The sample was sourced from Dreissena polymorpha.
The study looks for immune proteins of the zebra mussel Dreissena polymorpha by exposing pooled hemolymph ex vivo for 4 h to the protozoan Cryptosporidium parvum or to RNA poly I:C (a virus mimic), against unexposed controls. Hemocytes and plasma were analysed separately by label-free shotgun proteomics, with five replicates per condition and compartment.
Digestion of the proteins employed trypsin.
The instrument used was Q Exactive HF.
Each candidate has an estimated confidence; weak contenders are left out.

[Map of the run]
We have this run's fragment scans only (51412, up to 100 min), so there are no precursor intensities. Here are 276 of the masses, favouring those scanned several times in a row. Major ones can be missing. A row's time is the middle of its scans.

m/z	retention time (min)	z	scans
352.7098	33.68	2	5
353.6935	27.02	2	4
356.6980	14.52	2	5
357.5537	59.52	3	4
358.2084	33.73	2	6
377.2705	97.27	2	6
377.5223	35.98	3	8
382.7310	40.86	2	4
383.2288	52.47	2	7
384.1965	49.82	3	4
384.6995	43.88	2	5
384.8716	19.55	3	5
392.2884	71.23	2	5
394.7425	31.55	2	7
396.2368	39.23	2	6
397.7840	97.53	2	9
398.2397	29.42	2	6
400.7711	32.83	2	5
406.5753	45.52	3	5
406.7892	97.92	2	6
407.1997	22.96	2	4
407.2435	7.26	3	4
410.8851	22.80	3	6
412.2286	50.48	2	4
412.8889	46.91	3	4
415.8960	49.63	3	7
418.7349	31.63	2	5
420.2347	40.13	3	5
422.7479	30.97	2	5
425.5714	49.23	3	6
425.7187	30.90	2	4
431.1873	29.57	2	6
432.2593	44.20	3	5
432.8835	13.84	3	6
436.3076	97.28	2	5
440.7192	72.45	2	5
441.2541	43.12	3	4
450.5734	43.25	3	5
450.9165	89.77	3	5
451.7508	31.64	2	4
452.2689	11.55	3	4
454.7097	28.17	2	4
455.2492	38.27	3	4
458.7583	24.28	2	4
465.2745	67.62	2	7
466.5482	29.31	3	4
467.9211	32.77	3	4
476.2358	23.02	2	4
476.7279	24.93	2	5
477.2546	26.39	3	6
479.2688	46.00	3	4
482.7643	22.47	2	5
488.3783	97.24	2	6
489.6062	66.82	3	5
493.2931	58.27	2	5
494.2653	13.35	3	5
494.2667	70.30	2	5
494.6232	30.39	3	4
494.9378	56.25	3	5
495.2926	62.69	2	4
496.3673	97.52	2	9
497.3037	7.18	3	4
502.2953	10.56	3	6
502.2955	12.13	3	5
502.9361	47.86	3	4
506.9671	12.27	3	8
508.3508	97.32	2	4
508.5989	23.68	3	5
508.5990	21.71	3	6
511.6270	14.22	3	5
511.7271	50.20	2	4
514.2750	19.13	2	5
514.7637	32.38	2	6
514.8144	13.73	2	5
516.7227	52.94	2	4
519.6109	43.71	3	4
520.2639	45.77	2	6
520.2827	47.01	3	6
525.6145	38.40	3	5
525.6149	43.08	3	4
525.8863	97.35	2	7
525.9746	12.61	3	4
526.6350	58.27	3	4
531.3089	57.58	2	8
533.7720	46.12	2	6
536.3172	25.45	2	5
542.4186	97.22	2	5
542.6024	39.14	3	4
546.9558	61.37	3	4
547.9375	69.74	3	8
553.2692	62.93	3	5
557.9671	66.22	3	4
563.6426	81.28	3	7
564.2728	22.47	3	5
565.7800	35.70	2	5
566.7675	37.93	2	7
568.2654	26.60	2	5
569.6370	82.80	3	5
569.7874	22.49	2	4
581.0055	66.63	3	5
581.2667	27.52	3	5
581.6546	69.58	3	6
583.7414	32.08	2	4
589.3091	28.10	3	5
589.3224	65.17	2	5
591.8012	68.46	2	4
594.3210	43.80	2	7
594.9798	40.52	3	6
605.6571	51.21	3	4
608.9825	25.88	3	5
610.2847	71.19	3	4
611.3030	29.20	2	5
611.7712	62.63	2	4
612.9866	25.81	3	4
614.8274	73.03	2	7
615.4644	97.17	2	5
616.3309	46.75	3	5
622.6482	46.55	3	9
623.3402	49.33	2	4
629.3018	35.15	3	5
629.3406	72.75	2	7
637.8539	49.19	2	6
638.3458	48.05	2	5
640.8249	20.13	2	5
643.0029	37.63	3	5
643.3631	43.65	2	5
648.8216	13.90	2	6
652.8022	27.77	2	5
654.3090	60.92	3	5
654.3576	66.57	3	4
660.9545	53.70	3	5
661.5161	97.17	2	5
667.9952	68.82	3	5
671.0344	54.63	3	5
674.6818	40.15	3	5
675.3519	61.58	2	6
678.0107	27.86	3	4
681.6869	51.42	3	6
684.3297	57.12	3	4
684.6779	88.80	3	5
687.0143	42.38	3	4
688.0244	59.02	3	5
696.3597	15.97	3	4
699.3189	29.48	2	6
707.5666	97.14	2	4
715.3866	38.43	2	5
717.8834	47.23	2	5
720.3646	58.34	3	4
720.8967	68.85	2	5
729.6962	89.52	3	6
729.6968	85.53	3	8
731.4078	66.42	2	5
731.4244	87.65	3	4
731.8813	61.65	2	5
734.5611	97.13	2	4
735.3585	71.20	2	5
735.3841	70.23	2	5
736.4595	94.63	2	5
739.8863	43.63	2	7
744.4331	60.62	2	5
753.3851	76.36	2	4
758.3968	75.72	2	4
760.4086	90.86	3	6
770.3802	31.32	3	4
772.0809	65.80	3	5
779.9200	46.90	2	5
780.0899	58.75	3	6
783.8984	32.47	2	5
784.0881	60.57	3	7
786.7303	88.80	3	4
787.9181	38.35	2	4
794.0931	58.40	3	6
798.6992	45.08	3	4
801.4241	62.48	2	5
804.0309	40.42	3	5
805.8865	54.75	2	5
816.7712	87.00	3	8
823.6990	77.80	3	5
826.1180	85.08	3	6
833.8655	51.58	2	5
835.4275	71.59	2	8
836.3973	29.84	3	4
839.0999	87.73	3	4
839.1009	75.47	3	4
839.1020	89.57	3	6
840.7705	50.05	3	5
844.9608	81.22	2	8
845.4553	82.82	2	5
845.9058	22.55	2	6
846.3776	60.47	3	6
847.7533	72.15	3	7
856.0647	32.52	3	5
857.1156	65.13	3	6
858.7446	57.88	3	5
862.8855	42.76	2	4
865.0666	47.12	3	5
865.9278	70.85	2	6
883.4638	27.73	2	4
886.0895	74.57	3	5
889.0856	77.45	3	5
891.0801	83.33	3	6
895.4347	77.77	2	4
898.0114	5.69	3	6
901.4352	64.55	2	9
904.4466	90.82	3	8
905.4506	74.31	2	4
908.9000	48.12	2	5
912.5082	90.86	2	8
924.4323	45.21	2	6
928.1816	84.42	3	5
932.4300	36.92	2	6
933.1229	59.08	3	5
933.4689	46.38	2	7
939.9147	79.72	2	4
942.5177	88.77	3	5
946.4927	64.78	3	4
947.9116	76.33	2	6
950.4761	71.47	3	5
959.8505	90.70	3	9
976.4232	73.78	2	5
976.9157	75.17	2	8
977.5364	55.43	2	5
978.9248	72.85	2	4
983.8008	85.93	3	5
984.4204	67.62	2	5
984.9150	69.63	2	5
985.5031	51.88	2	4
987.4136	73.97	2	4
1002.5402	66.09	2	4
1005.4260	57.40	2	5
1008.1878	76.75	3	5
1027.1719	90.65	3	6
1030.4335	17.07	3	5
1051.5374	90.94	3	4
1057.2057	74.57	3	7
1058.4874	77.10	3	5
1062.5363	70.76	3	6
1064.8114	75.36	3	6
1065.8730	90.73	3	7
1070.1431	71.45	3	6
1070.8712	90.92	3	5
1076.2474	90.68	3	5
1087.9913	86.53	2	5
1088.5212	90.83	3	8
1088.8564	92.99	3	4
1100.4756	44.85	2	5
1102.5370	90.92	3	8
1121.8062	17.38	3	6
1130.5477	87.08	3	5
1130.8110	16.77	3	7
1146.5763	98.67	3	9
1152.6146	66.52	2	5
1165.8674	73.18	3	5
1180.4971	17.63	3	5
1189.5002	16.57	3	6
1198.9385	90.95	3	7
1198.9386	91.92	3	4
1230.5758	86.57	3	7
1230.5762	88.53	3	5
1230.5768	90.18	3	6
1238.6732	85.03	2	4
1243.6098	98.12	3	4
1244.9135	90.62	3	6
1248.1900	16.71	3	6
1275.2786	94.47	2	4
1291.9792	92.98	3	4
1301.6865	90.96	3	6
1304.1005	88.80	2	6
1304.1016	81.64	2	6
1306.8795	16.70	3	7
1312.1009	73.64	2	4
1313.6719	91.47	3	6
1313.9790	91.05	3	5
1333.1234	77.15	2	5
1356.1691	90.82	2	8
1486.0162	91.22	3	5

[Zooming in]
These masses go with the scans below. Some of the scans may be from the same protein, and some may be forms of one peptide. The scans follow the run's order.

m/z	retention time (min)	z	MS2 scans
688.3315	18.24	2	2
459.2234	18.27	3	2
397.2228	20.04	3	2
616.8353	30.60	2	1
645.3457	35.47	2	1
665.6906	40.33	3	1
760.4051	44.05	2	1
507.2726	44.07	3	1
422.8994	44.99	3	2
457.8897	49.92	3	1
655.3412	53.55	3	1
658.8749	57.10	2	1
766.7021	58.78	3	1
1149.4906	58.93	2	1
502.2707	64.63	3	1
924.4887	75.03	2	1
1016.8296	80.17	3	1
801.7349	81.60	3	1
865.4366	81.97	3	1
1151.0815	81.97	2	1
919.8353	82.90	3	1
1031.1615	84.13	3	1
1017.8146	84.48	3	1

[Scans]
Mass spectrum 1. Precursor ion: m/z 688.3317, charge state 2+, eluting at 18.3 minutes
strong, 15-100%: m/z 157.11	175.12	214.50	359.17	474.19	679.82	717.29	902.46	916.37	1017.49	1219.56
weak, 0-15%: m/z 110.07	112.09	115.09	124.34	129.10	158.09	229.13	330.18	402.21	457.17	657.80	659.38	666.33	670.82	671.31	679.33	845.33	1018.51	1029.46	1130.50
Labelled peaks: 679.82 (precursor-NH3^2+); 474.19 (b4); 902.46 (y8); 175.12 (y1); 359.17 (b3); 1219.56 (y11); 1017.49 (y9); 916.37 (b8); 157.11 (y1-H2O); 717.29 (b6); 845.33 (b7); 679.33 (precursor-H2O^2+); 112.09 (imm(R-NH3)); 1029.46 (b9); 457.17 (b4-NH3); 229.13 (y2-NH3); 659.38 (y6); 1130.50 (b10); 158.09 (y1-NH3); 330.18 (y3-NH3)
Interpretation: RSDDNEQALTAR, very high
From: Adenylate kinase (DPMN_022635, A0A9D4NPM8)

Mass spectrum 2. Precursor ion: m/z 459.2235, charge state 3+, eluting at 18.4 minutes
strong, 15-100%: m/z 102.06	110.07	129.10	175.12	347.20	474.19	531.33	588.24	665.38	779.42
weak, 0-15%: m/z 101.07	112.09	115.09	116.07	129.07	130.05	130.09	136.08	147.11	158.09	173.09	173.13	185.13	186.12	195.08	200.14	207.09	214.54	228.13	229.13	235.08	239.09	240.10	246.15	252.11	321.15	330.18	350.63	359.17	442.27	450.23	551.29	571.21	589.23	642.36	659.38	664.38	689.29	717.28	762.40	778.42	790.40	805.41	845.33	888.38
Same neutral mass as scan 1, at another charge and at about the same time. Recurring here: scan 1's b3, b4, b6, b7, y1 and y6.
Labelled peaks: 531.33 (y5); 175.12 (y1); 588.24 (b5); 347.20 (y3); 474.19 (b4); 102.06 (imm(E)); 717.28 (b6); 359.17 (b3); 158.09 (y1-NH3); 659.38 (y6); 642.36 (y6-NH3); 689.29 (a6); 112.09 (imm(R-NH3)); 246.15 (y2); 101.07 (imm(Q)); 229.13 (y2-NH3); 330.18 (y3-NH3); 571.21 (b5-NH3); 845.33 (b7); 350.63 (b6-NH3^2+); 442.27 (y4-H2O)
Interpretation: RSDDNEQALTAR, very high
From: Adenylate kinase (DPMN_022635, A0A9D4NPM8)

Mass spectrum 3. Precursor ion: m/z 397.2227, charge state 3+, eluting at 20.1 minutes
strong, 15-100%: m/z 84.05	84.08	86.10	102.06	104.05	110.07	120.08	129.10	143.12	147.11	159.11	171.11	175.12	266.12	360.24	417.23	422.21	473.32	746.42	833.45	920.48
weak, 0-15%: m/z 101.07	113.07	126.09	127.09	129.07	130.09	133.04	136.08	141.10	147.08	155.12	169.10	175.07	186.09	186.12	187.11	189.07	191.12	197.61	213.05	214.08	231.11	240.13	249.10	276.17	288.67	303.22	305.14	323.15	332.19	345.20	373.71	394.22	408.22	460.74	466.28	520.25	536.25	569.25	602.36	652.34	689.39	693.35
Labelled peaks: 143.12 (a2); 84.08 (imm(K-NH3)); 175.12 (y1); 86.10 (imm(L/I)); 171.11 (b2); 833.45 (y8); 746.42 (y7); 360.24 (y3); 159.11 (internal-VS-CO); 473.32 (y4); 920.48 (y9); 102.06 (imm(E)); 84.05 (imm(E-H2O)); 417.23 (y8^2+); 147.08 (internal-SS-CO); 689.39 (y6); 373.71 (y7^2+); 602.36 (y5); 187.11 (internal-VS); 460.74 (y9^2+); 175.07 (internal-SS); 169.10 (internal-VS-H2O); 345.20 (y6^2+); 408.22 (y8-H2O^2+); 303.22 (y2); 186.12 (internal-GK)
Interpretation: AVVSSGSELGKR, very high
From: Adenylate kinase (DPMN_022635, A0A9D4NPM8)

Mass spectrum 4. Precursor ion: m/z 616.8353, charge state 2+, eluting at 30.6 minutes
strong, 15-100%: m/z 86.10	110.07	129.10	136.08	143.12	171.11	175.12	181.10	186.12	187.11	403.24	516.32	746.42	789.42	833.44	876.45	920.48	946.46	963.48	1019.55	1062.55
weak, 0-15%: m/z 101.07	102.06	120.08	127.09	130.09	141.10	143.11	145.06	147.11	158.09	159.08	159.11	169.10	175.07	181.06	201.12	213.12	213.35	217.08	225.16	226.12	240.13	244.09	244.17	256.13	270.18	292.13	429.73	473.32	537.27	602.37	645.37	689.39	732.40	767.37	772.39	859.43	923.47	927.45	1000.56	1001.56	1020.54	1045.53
Relative to scan 3, the neutral mass is about 43.01 Da heavier. Shared peaks include that scan's b2 and y1. Shifted by that mass: scan 3's y3 to 403.24, y4 to 516.32, y5 to 645.37, y6 to 732.40, y7 to 789.42.
Labelled peaks: 171.11 (b2); 143.12 (a2); 963.48 (y9); 175.12 (y1); 86.10 (imm(L/I)); 876.45 (y8); 789.42 (y7); 946.46 (y9-NH3); 403.24 (y3); 187.11 (internal-VS); 516.32 (y4); 1062.55 (y10); 270.18 (b3); 159.11 (internal-VS-CO); 1045.53 (y10-NH3); 859.43 (y8-NH3); 772.39 (y7-NH3); 169.10 (internal-VS-H2O); 645.37 (y5); 732.40 (y6); 217.08 (internal-SE); 429.73 (y8-H2O^2+); 102.06 (imm(E)); 158.09 (y1-NH3); 145.06 (internal-SG); 175.07 (internal-SS)
Interpretation: AVVSSGSELGK[Carbamyl]R, high
From: Adenylate kinase (DPMN_022635, A0A9D4NPM8)

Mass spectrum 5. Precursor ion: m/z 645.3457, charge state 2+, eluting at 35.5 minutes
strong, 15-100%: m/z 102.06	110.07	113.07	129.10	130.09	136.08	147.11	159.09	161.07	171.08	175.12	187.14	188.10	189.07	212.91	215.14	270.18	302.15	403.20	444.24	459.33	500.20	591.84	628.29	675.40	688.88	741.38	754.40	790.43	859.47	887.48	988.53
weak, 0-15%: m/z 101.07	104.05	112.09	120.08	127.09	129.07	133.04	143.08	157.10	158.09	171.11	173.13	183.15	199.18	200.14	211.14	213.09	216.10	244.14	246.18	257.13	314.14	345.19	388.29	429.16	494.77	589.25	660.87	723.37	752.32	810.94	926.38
Labelled peaks: 129.10 (y1-H2O); 887.48 (y8); 189.07 (b2); 444.24 (y8^2+); 988.53 (y9); 147.11 (y1); 302.15 (b3); 161.07 (a2); 459.33 (y4); 403.20 (b4); 675.40 (y6); 130.09 (y1-NH3); 628.29 (internal-PDTDAK); 500.20 (internal-PDTDA); 790.43 (y7); 429.16 (internal-PDTD); 388.29 (y3); 494.77 (y9^2+); 104.05 (imm(M)); 314.14 (internal-TPD)
Interpretation: GMITPDTDAKLK, high
From: ATP synthase alpha subunit C-terminal domain-containing protein (DPMN_112918, A0A9D4KHR7)

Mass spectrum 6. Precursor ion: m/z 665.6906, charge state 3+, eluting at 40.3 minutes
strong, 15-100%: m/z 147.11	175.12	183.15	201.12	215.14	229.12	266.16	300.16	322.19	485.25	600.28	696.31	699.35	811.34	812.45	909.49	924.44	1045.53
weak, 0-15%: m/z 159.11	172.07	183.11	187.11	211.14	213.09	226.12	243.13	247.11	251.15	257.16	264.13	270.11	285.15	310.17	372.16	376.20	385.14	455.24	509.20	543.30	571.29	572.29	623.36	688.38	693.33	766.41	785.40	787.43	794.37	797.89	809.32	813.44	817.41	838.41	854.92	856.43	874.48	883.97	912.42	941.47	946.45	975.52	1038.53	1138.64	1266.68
Labelled peaks: 909.49 (y7); 699.35 (y5); 175.12 (y1); 600.28 (b5); 485.25 (y3); 229.12 (b2); 183.15 (internal-PL-CO); 266.16 (internal-HK); 300.16 (b3); 201.12 (a2); 211.14 (internal-PL); 455.24 (y7^2+); 1138.64 (y9); 874.48 (y14-H2O^2+); 838.41 (b7-H2O); 572.29 (a5); 766.41 (y12^2+); 372.16 (internal-AYH); 856.43 (b7); 1266.68 (y10); 257.16 (internal-KQ); 543.30 (b9^2+)
Interpretation: LDAYHKQTKPLVDFYR isolated at M+1, very high
From: Adenylate kinase (DPMN_022635, A0A9D4NPM8)

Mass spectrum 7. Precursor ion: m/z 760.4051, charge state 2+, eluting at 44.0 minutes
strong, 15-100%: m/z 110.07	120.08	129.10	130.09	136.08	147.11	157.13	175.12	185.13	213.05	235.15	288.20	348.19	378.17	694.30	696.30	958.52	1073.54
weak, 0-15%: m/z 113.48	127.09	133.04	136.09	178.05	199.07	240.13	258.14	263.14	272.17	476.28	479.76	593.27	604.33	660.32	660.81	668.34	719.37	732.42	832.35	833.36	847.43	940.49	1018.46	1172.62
Labelled peaks: 136.08 (imm(Y)); 958.52 (y8); 129.10 (y1-H2O); 185.13 (b2); 157.13 (a2); 1073.54 (y9); 147.11 (y1); 348.19 (b3); 235.15 (internal-YV-CO); 378.17 (internal-YVD); 130.09 (y1-NH3); 732.42 (y6); 258.14 (y2-H2O); 479.76 (y8^2+); 668.34 (y11^2+); 1172.62 (y10); 604.33 (y5); 263.14 (internal-YV)
Interpretation: LAYVDPEKSLQEK, very high
From: STI1/HOP DP domain-containing protein (DPMN_087679, A0A9D4QVU0)

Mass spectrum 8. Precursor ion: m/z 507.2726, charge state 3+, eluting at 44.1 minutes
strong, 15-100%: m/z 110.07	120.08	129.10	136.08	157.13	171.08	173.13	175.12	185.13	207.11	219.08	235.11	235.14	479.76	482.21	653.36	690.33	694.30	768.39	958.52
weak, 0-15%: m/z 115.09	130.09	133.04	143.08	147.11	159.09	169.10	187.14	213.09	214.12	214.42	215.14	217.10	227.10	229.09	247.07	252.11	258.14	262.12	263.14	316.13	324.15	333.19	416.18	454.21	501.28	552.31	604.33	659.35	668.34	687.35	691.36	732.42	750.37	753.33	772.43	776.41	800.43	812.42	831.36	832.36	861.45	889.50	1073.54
The same neutral mass as scan 7, at another charge and at about the same time. Shared peaks include that scan's b2, y1, y5, y6, y8, y8^2+, y9 and y11^2+.
Labelled peaks: 157.13 (a2); 136.08 (imm(Y)); 129.10 (y1-H2O); 479.76 (y8^2+); 958.52 (y8); 185.13 (b2); 604.33 (y5); 147.11 (y1); 1073.54 (y9); 732.42 (y6); 130.09 (y1-NH3); 687.35 (b12^2+); 258.14 (y2-H2O); 659.35 (b6); 668.34 (y11^2+); 861.45 (y7)
Interpretation: LAYVDPEKSLQEK, very high
From: STI1/HOP DP domain-containing protein (DPMN_087679, A0A9D4QVU0)

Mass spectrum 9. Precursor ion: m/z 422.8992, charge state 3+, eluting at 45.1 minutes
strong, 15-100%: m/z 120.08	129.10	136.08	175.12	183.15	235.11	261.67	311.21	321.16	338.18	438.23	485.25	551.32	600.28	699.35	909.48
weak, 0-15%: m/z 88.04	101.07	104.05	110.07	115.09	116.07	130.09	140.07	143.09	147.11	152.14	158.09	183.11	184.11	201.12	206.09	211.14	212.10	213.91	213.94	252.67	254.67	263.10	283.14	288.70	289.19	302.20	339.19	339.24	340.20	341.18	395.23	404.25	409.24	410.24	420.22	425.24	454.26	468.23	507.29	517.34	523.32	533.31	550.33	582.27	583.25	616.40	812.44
Labelled peaks: 600.28 (y4); 485.25 (y3); 175.12 (y1); 338.18 (y2); 120.08 (imm(F)); 136.08 (imm(Y)); 551.32 (b5-NH3); 699.35 (y5); 321.16 (y2-NH3); 235.11 (internal-DF-CO); 909.48 (y7); 183.15 (internal-PL-CO); 438.23 (b4-NH3); 158.09 (y1-NH3); 212.10 (b2-H2O); 211.14 (internal-PL); 341.18 (b3-NH3); 101.07 (a1); 263.10 (internal-DF); 550.33 (b5-H2O); 88.04 (imm(D)); 340.20 (b3-H2O); 339.24 (internal-KPL); 582.27 (y4-H2O); 583.25 (y4-NH3); 425.24 (internal-PLVD); 468.23 (y3-NH3)
Interpretation: QTKPLVDFYR, very high
From: Adenylate kinase (DPMN_022635, A0A9D4NPM8)

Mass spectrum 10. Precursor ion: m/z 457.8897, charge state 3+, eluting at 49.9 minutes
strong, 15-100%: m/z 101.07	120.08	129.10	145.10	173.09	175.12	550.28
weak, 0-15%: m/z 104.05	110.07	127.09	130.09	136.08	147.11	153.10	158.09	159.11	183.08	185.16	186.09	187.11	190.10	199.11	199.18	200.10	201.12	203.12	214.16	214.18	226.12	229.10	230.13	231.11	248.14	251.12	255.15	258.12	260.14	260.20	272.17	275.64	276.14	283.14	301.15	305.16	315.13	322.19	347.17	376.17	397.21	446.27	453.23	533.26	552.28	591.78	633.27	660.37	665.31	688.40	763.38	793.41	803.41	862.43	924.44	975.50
Labelled peaks: 550.28 (y4); 145.10 (a2); 120.08 (imm(F)); 175.12 (y1); 101.07 (imm(Q)); 173.09 (b2); 104.05 (imm(M)); 793.41 (y6); 322.19 (y2); 453.23 (y3); 200.10 (internal-AQ); 665.31 (y5); 248.14 (internal-QF-CO); 275.64 (y4^2+); 533.26 (y4-NH3); 924.44 (y7); 158.09 (y1-NH3); 305.16 (y2-NH3); 260.14 (internal-MK); 591.78 (y9-NH3^2+); 283.14 (b3-H2O); 397.21 (y6^2+); 229.10 (internal-PM); 276.14 (internal-QF); 301.15 (b3); 376.17 (internal-PMF)
Interpretation: TAQFMKDPMFR, very high
From: STI1/HOP DP domain-containing protein (DPMN_087679, A0A9D4QVU0)

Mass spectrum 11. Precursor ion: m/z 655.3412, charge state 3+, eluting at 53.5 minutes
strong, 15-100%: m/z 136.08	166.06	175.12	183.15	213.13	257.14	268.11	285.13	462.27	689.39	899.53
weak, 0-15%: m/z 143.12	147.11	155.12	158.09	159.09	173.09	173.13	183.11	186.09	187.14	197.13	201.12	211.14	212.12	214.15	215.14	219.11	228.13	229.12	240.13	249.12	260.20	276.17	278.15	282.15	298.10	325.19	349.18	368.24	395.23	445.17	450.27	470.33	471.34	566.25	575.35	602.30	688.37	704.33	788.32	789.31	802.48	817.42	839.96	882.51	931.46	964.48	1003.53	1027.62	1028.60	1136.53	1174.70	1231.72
Labelled peaks: 899.53 (y8); 285.13 (b2); 689.39 (y6); 175.12 (y1); 183.15 (internal-PL-CO); 462.27 (y4); 257.14 (a2); 211.14 (internal-PL); 802.48 (y7); 325.19 (internal-PLN); 445.17 (b3); 575.35 (y5); 228.13 (internal-LN); 1027.62 (y9); 158.09 (y1-NH3); 201.12 (internal-LS); 298.10 (internal-HC[Carbamidomethyl]); 1231.72 (y11); 450.27 (y8^2+); 186.09 (internal-NA); 788.32 (b7); 882.51 (y8-NH3); 276.17 (internal-FK); 173.13 (internal-LS-CO); 183.11 (internal-LS-H2O); 349.18 (y3); 1174.70 (y10)
Interpretation: FHC[Carbamidomethyl]TNAGFKPLNILSSR isolated at M+2, very high
From: Glucosidase 2 subunit beta (DPMN_056755, A0A9D4CV50)

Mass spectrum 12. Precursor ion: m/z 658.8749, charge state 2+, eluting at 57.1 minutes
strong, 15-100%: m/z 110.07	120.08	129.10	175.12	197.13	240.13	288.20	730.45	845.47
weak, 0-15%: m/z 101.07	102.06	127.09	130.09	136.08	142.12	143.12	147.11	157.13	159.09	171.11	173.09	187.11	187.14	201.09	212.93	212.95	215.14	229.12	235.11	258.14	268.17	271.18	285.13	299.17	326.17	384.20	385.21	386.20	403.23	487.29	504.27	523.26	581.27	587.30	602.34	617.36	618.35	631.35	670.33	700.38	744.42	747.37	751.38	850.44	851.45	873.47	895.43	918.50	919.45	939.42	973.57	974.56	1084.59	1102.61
Labelled peaks: 288.20 (y2); 845.47 (y7); 197.13 (b2-H2O); 240.13 (internal-EK-H2O); 175.12 (y1); 730.45 (y6); 973.57 (y8); 1102.61 (y9); 617.36 (y5); 215.14 (b2); 187.14 (a2); 504.27 (y4); 258.14 (internal-EK); 102.06 (imm(E)); 403.23 (y3); 229.12 (internal-DL); 386.20 (y3-NH3); 700.38 (b6); 326.17 (b3-H2O); 385.21 (y3-H2O); 602.34 (y10^2+); 587.30 (b5); 271.18 (y2-NH3); 487.29 (y8^2+); 1084.59 (y9-H2O)
Interpretation: LTEKDLLTDIR, very high
From: ATP synthase alpha subunit C-terminal domain-containing protein (DPMN_112918, A0A9D4KHR7)

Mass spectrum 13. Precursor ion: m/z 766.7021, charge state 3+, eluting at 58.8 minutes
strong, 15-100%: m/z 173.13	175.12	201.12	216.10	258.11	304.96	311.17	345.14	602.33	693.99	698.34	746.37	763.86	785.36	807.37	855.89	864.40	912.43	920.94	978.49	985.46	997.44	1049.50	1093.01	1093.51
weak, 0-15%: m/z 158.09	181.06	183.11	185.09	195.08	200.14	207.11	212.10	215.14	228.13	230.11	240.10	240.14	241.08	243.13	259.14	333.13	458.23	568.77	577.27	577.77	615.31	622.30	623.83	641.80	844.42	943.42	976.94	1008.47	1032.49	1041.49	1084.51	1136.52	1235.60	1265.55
Labelled peaks: 864.40 (y14^2+); 920.94 (y15^2+); 785.36 (y6); 807.37 (y13^2+); 985.46 (y16^2+); 175.12 (y1); 1093.51 (y18^2+ 13C); 997.44 (y8); 173.13 (a2); 201.12 (b2); 698.34 (y11^2+); 763.86 (y12^2+); 1093.01 (y18^2+); 912.43 (y15-NH3^2+); 216.10 (internal-SQ); 1049.50 (y17^2+); 258.11 (internal-QE); 345.14 (internal-SQE); 311.17 (b3-H2O); 855.89 (y14-NH3^2+); 458.23 (b4); 228.13 (internal-LN); 1265.55 (y10-NH3); 577.77 (y9^2+ 13C); 1136.52 (y9-NH3); 215.14 (internal-EL-CO); 577.27 (y9^2+); 641.80 (y10^2+); 240.10 (internal-QE-H2O); 976.94 (y16-NH3^2+); 230.11 (internal-QE-CO); 200.14 (internal-LN-CO); 243.13 (internal-EL); 158.09 (y1-NH3); 183.11 (b2-H2O); 568.77 (y9-NH3^2+); 622.30 (y5); 259.14 (y2-NH3); 333.13 (internal-NSM)
Interpretation: LSQELNSMLERPDYC[Carbamidomethyl]SVTR, very high
From: Gelsolin-like domain-containing protein (DPMN_035123, A0A9D4M8M8)

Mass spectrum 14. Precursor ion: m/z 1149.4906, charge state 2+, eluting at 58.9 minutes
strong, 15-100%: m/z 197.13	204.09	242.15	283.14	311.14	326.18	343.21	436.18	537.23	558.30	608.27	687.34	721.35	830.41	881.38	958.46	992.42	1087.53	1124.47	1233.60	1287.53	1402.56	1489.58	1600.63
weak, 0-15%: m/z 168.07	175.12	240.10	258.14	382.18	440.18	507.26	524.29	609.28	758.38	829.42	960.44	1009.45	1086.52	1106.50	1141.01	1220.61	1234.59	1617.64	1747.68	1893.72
Labelled peaks: 608.27 (y5); 242.15 (b3); 537.23 (y4); 436.18 (y3); 1600.63 (y13-NH3); 1489.58 (y12); 721.35 (y6); 1287.53 (y10); 283.14 (internal-YF-CO); 1124.47 (y9); 881.38 (y7); 311.14 (internal-YF); 1402.56 (y11); 992.42 (y8-NH3); 1617.64 (y13); 1009.45 (y8); 258.14 (y2-H2O)
Interpretation: AAVYFEQSDYDQC[Carbamidomethyl]IATC[Carbamidomethyl]EK, very high
From: STI1/HOP DP domain-containing protein (DPMN_087679, A0A9D4QVU0)

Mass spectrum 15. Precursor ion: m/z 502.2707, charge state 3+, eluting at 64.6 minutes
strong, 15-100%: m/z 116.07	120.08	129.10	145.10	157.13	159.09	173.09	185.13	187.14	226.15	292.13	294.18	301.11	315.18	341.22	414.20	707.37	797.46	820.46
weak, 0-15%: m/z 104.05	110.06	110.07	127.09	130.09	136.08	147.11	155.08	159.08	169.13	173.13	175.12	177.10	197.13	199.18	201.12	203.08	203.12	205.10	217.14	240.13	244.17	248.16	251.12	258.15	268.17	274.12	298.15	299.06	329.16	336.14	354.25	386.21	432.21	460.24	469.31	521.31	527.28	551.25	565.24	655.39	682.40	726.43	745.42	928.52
Labelled peaks: 120.08 (imm(F)); 226.15 (y2-H2O); 292.13 (internal-SGF); 145.10 (a2); 116.07 (y1); 159.09 (imm(W)); 797.46 (y7); 173.09 (b2); 341.22 (y3); 104.05 (imm(M)); 726.43 (y6); 354.25 (internal-KPK); 655.39 (y5); 928.52 (y8); 469.31 (y4); 274.12 (internal-MAA); 329.16 (internal-AAW); 240.13 (internal-ISG-H2O); 268.17 (b3-H2O); 155.08 (b2-H2O); 244.17 (y2); 336.14 (internal-GFM); 258.15 (internal-ISG)
Interpretation: ATISGFMAAWKPKP, very high
From: ATP synthase alpha subunit C-terminal domain-containing protein (DPMN_112918, A0A9D4KHR7)

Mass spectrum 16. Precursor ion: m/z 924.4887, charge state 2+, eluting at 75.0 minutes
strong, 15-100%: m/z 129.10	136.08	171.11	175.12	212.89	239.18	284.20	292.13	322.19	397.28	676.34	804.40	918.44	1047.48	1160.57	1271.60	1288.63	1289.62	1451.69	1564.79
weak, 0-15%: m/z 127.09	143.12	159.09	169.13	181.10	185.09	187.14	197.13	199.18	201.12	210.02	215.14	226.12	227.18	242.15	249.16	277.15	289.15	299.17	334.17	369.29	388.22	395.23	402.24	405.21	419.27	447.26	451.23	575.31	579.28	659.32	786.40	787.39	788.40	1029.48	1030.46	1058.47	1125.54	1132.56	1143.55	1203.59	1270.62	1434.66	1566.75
Labelled peaks: 284.20 (b3); 676.34 (y5); 1451.69 (y11); 1160.57 (y9); 1047.48 (y8); 1288.63 (y10); 918.44 (y7); 322.19 (y2); 136.08 (imm(Y)); 175.12 (y1); 171.11 (b2); 1271.60 (y10-NH3); 1564.79 (y12); 397.28 (b4); 292.13 (internal-YQ); 804.40 (y6); 199.18 (internal-LI-CO); 227.18 (internal-LI); 405.21 (internal-IYQ); 659.32 (y5-NH3); 249.16 (internal-IY-CO); 1143.55 (y9-NH3); 143.12 (a2); 226.12 (internal-QP); 242.15 (internal-QL); 369.29 (a4); 1029.48 (y8-H2O); 451.23 (y3); 1270.62 (y10-H2O); 1434.66 (y11-NH3); 277.15 (internal-IY); 1030.46 (y8-NH3); 786.40 (y6-H2O)
Interpretation: GLIIYQLENQPQEFR, very high
From: mRNA export factor (DPMN_056770, A0A9D4CSB4)

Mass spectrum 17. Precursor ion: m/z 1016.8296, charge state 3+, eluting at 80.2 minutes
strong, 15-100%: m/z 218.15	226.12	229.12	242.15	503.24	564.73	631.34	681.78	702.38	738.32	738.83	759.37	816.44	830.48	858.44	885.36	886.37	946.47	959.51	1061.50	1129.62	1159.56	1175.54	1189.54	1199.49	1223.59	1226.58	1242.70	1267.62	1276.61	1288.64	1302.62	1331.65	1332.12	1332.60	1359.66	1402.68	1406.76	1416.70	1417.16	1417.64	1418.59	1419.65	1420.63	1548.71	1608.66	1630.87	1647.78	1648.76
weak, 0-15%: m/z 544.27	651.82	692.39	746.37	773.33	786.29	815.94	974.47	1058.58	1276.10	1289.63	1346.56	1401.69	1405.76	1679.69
Labelled peaks: 503.24 (y4); 1175.54 (y10); 631.34 (y5); 1419.65 (y12); 1548.71 (y13); 1288.64 (y11); 759.37 (b7); 1302.62 (b12); 1189.54 (b11); 946.47 (y8); 1647.78 (y14); 858.44 (b8); 1061.50 (y9); 651.82 (b12^2+); 746.37 (y6); 1401.69 (b13)
Interpretation: VMDDGKLVSDELVVEMINDSLDKPAC[Carbamidomethyl]R, very high
From: Adenylate kinase (DPMN_022635, A0A9D4NPM8)

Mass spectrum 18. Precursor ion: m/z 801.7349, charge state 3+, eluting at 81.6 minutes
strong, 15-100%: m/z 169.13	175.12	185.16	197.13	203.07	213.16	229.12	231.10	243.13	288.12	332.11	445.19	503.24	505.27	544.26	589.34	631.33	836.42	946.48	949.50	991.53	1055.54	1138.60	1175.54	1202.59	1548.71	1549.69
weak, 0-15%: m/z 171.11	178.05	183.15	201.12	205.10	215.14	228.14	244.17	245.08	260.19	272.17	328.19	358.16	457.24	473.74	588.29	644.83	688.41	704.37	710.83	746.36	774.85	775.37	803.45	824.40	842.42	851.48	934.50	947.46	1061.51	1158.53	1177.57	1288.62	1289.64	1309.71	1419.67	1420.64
Against scan 17, this peptide measures about 645.28 Da lighter. Recurring here: that scan's y5, y6, y8, y9, y10, y11, y12 and y13. Moved by the same mass: that scan's b11 to 544.26 (b5 here).
Labelled peaks: 185.16 (a2); 503.24 (y4); 631.33 (y5); 332.11 (internal-SDE); 213.16 (b2); 1175.54 (y10); 175.12 (y1); 229.12 (internal-VE); 445.19 (internal-SDEL); 946.48 (y8); 544.26 (b5); 243.13 (internal-EL); 203.07 (internal-SD); 1548.71 (y13); 1288.62 (y11); 1419.67 (y12); 201.12 (internal-SL); 1061.51 (y9); 245.08 (internal-DE); 1158.53 (y10-NH3); 358.16 (internal-DEL); 824.40 (y14^2+); 746.36 (y6); 644.83 (y11^2+); 473.74 (y8^2+); 228.14 (internal-IN); 774.85 (y13^2+); 328.19 (internal-VVE); 215.14 (internal-EL-CO); 842.42 (y7-NH3)
Interpretation: LVSDELVVEMINDSLDKPAC[Carbamidomethyl]R, very high
From: Adenylate kinase (DPMN_022635, A0A9D4NPM8)

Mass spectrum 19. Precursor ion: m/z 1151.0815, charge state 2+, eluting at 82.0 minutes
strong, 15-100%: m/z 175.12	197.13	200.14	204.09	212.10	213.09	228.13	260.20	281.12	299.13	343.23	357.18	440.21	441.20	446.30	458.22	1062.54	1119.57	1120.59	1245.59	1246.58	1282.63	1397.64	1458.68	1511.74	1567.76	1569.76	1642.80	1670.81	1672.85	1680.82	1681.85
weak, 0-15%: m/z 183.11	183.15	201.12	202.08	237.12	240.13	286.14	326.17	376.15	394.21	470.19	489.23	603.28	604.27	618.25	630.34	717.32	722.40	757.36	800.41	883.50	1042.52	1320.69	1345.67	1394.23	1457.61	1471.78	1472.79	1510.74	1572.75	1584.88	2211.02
Labelled peaks: 1567.76 (y14); 228.13 (b2); 1119.57 (y10); 1397.64 (y12); 1282.63 (y11); 200.14 (a2); 1062.54 (y9); 357.18 (b3); 440.21 (b4-H2O); 212.10 (internal-PN); 458.22 (b4); 1680.82 (y15); 260.20 (y2); 441.20 (b4-NH3); 446.30 (y4); 1511.74 (y13 13C); 603.28 (b5-H2O); 470.19 (internal-PNEE); 1510.74 (y13); 722.40 (y6)
Interpretation: NLETYLGIDYGPNEEFSVLK, high
From: Glucosidase 2 subunit beta (DPMN_056755, A0A9D4CV50)

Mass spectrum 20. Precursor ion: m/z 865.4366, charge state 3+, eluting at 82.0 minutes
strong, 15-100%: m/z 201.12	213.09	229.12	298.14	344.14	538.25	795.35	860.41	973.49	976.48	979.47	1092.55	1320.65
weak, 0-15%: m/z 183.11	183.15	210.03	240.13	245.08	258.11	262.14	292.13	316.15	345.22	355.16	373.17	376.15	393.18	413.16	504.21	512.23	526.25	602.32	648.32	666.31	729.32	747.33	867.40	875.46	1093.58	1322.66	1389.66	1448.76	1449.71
Labelled peaks: 201.12 (a2); 229.12 (b2); 344.14 (b3); 979.47 (y8); 1092.55 (y9); 976.48 (y16^2+); 538.25 (y4); 1320.65 (y11); 213.09 (internal-PD); 795.35 (y6); 747.33 (internal-PDYQKD); 504.21 (internal-PDYQ); 666.31 (y5); 262.14 (y2); 1448.76 (y12); 376.15 (internal-PDY); 316.15 (a3); 373.17 (y3-H2O); 1389.66 (b12); 526.25 (b5-H2O); 245.08 (internal-ED); 292.13 (internal-YQ); 258.11 (internal-EQ)
Interpretation: DLDLSVPDYQKDIILAEQFEDK, very high
From: Reelin (DPMN_004902, A0A9D4RW06)

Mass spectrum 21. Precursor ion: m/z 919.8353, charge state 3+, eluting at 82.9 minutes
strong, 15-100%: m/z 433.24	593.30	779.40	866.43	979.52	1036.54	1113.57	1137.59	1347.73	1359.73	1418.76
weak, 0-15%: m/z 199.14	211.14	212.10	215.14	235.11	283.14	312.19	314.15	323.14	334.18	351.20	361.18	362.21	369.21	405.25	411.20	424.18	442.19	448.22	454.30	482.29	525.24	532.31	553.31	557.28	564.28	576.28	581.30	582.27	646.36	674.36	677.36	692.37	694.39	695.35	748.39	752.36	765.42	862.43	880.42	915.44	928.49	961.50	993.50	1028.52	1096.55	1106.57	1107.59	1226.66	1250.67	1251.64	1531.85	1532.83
Labelled peaks: 1347.73 (y13); 593.30 (y5); 866.43 (y8); 1137.59 (y11); 1036.54 (y10); 779.40 (y7); 433.24 (b4); 1113.57 (b11); 979.52 (y9); 1418.76 (y14); 211.14 (internal-PI); 362.21 (b3); 692.37 (y6); 199.14 (b2); 369.21 (internal-PITG); 312.19 (internal-PIT); 334.18 (internal-VYA); 532.31 (b5); 576.28 (y5-NH3); 411.20 (internal-PNAQ); 212.10 (internal-NP); 1250.67 (y12); 646.36 (b6); 674.36 (y13^2+); 1226.66 (b12); 1531.85 (y15); 235.11 (internal-YA); 482.29 (internal-PITGI); 215.14 (internal-IT); 961.50 (y9-H2O); 405.25 (a4); 928.49 (b9); 283.14 (internal-PNA); 1096.55 (b11-NH3); 448.22 (internal-YAVN)
Interpretation: VVYAVNPNAQGLLAPITGISSVPSFSR, moderate

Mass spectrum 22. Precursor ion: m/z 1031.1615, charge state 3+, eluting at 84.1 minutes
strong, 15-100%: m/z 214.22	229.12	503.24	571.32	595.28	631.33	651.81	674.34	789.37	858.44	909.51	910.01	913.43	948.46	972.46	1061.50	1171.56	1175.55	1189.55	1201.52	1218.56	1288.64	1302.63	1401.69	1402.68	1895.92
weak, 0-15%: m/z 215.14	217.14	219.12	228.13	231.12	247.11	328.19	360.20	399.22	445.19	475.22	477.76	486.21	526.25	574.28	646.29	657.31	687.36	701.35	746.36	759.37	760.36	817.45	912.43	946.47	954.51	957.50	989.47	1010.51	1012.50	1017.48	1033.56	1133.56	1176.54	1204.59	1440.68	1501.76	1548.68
Labelled peaks: no assignments
Interpretation: unidentified

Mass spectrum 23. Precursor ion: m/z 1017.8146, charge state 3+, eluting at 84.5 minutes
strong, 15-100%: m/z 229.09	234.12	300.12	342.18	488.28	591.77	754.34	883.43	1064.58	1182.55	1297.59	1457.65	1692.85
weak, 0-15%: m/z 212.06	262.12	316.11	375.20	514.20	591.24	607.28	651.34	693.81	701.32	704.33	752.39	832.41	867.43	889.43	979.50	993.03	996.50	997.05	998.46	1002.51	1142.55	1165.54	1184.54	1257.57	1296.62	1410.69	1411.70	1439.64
Labelled peaks: 1182.55 (y10); 1297.59 (y11); 1457.65 (b12); 234.12 (a2); 488.28 (y4); 229.09 (internal-NN); 591.77 (y10^2+); 342.18 (internal-LNN); 300.12 (internal-DPS); 883.43 (y7); 704.33 (b6); 979.50 (b8); 651.34 (y5); 591.24 (b5); 375.20 (y3); 1142.55 (b9); 889.43 (y16-NH3^2+); 316.11 (internal-DEA); 1257.57 (b10); 998.46 (y8); 1165.54 (y10-NH3); 1439.64 (b12-H2O); 832.41 (b7); 262.12 (b2); 752.39 (y6); 693.81 (b11^2+)
Interpretation: NFEEALKFYDEAIALDPSDMTYLNNK, very high
From: STI1/HOP DP domain-containing protein (DPMN_087679, A0A9D4QVU0)

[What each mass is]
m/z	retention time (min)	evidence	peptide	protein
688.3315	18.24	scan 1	RSDDNEQALTAR	Adenylate kinase (A0A9D4NPM8)
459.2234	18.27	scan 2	RSDDNEQALTAR	Adenylate kinase (A0A9D4NPM8)
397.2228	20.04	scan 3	AVVSSGSELGKR	Adenylate kinase (A0A9D4NPM8)
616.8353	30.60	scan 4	AVVSSGSELGK[Carbamyl]R	Adenylate kinase (A0A9D4NPM8)
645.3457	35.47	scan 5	GMITPDTDAKLK	ATP synthase alpha subunit C-terminal domain-containing protein (A0A9D4KHR7)
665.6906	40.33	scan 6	LDAYHKQTKPLVDFYR isolated at M+1	Adenylate kinase (A0A9D4NPM8)
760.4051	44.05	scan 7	LAYVDPEKSLQEK	STI1/HOP DP domain-containing protein (A0A9D4QVU0)
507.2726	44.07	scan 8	LAYVDPEKSLQEK	STI1/HOP DP domain-containing protein (A0A9D4QVU0)
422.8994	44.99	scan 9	QTKPLVDFYR	Adenylate kinase (A0A9D4NPM8)
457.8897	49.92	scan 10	TAQFMKDPMFR	STI1/HOP DP domain-containing protein (A0A9D4QVU0)
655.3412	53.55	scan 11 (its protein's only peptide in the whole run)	FHC[Carbamidomethyl]TNAGFKPLNILSSR isolated at M+2	Glucosidase 2 subunit beta (A0A9D4CV50) (rests on one peptide)
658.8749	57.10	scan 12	LTEKDLLTDIR	ATP synthase alpha subunit C-terminal domain-containing protein (A0A9D4KHR7)
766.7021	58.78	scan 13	LSQELNSMLERPDYC[Carbamidomethyl]SVTR	Gelsolin-like domain-containing protein (A0A9D4M8M8)
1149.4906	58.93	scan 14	AAVYFEQSDYDQC[Carbamidomethyl]IATC[Carbamidomethyl]EK	STI1/HOP DP domain-containing protein (A0A9D4QVU0)
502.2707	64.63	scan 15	ATISGFMAAWKPKP	ATP synthase alpha subunit C-terminal domain-containing protein (A0A9D4KHR7)
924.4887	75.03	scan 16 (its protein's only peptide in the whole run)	GLIIYQLENQPQEFR	mRNA export factor (A0A9D4CSB4) (rests on one peptide)
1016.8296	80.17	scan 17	VMDDGKLVSDELVVEMINDSLDKPAC[Carbamidomethyl]R	Adenylate kinase (A0A9D4NPM8)
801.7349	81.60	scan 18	LVSDELVVEMINDSLDKPAC[Carbamidomethyl]R	Adenylate kinase (A0A9D4NPM8)
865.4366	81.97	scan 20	DLDLSVPDYQKDIILAEQFEDK	Reelin (A0A9D4RW06)
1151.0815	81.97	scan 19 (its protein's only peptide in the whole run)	NLETYLGIDYGPNEEFSVLK	Glucosidase 2 subunit beta (A0A9D4CV50) (rests on one peptide)
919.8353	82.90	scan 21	VVYAVNPNAQGLLAPITGISSVPSFSR (uncertain)	-
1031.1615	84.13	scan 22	unknown	-
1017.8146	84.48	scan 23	NFEEALKFYDEAIALDPSDMTYLNNK	STI1/HOP DP domain-containing protein (A0A9D4QVU0)

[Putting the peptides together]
- Scans 1, 2, 3, 4, 6, 9, 17 and 18: 6 peptides of Adenylate kinase (DPMN_022635, A0A9D4NPM8). These scans cover residues 48-59, 63-89 and 171-198 of its 244 residues.
- Scans 5, 12 and 15: 3 peptides of ATP synthase alpha subunit C-terminal domain-containing protein (DPMN_112918, A0A9D4KHR7). These scans cover residues 39-49 and 52-77 of its 77 residues.
- Scans 7, 8, 10, 14 and 23: 4 peptides of STI1/HOP DP domain-containing protein (DPMN_087679, A0A9D4QVU0). These scans cover residues 140-150, 254-298 and 366-378 of its 399 residues.
- Scans 11 and 19: 2 peptides of Glucosidase 2 subunit beta (DPMN_056755, A0A9D4CV50). These scans cover residues 48-64 and 359-378 of its 491 residues.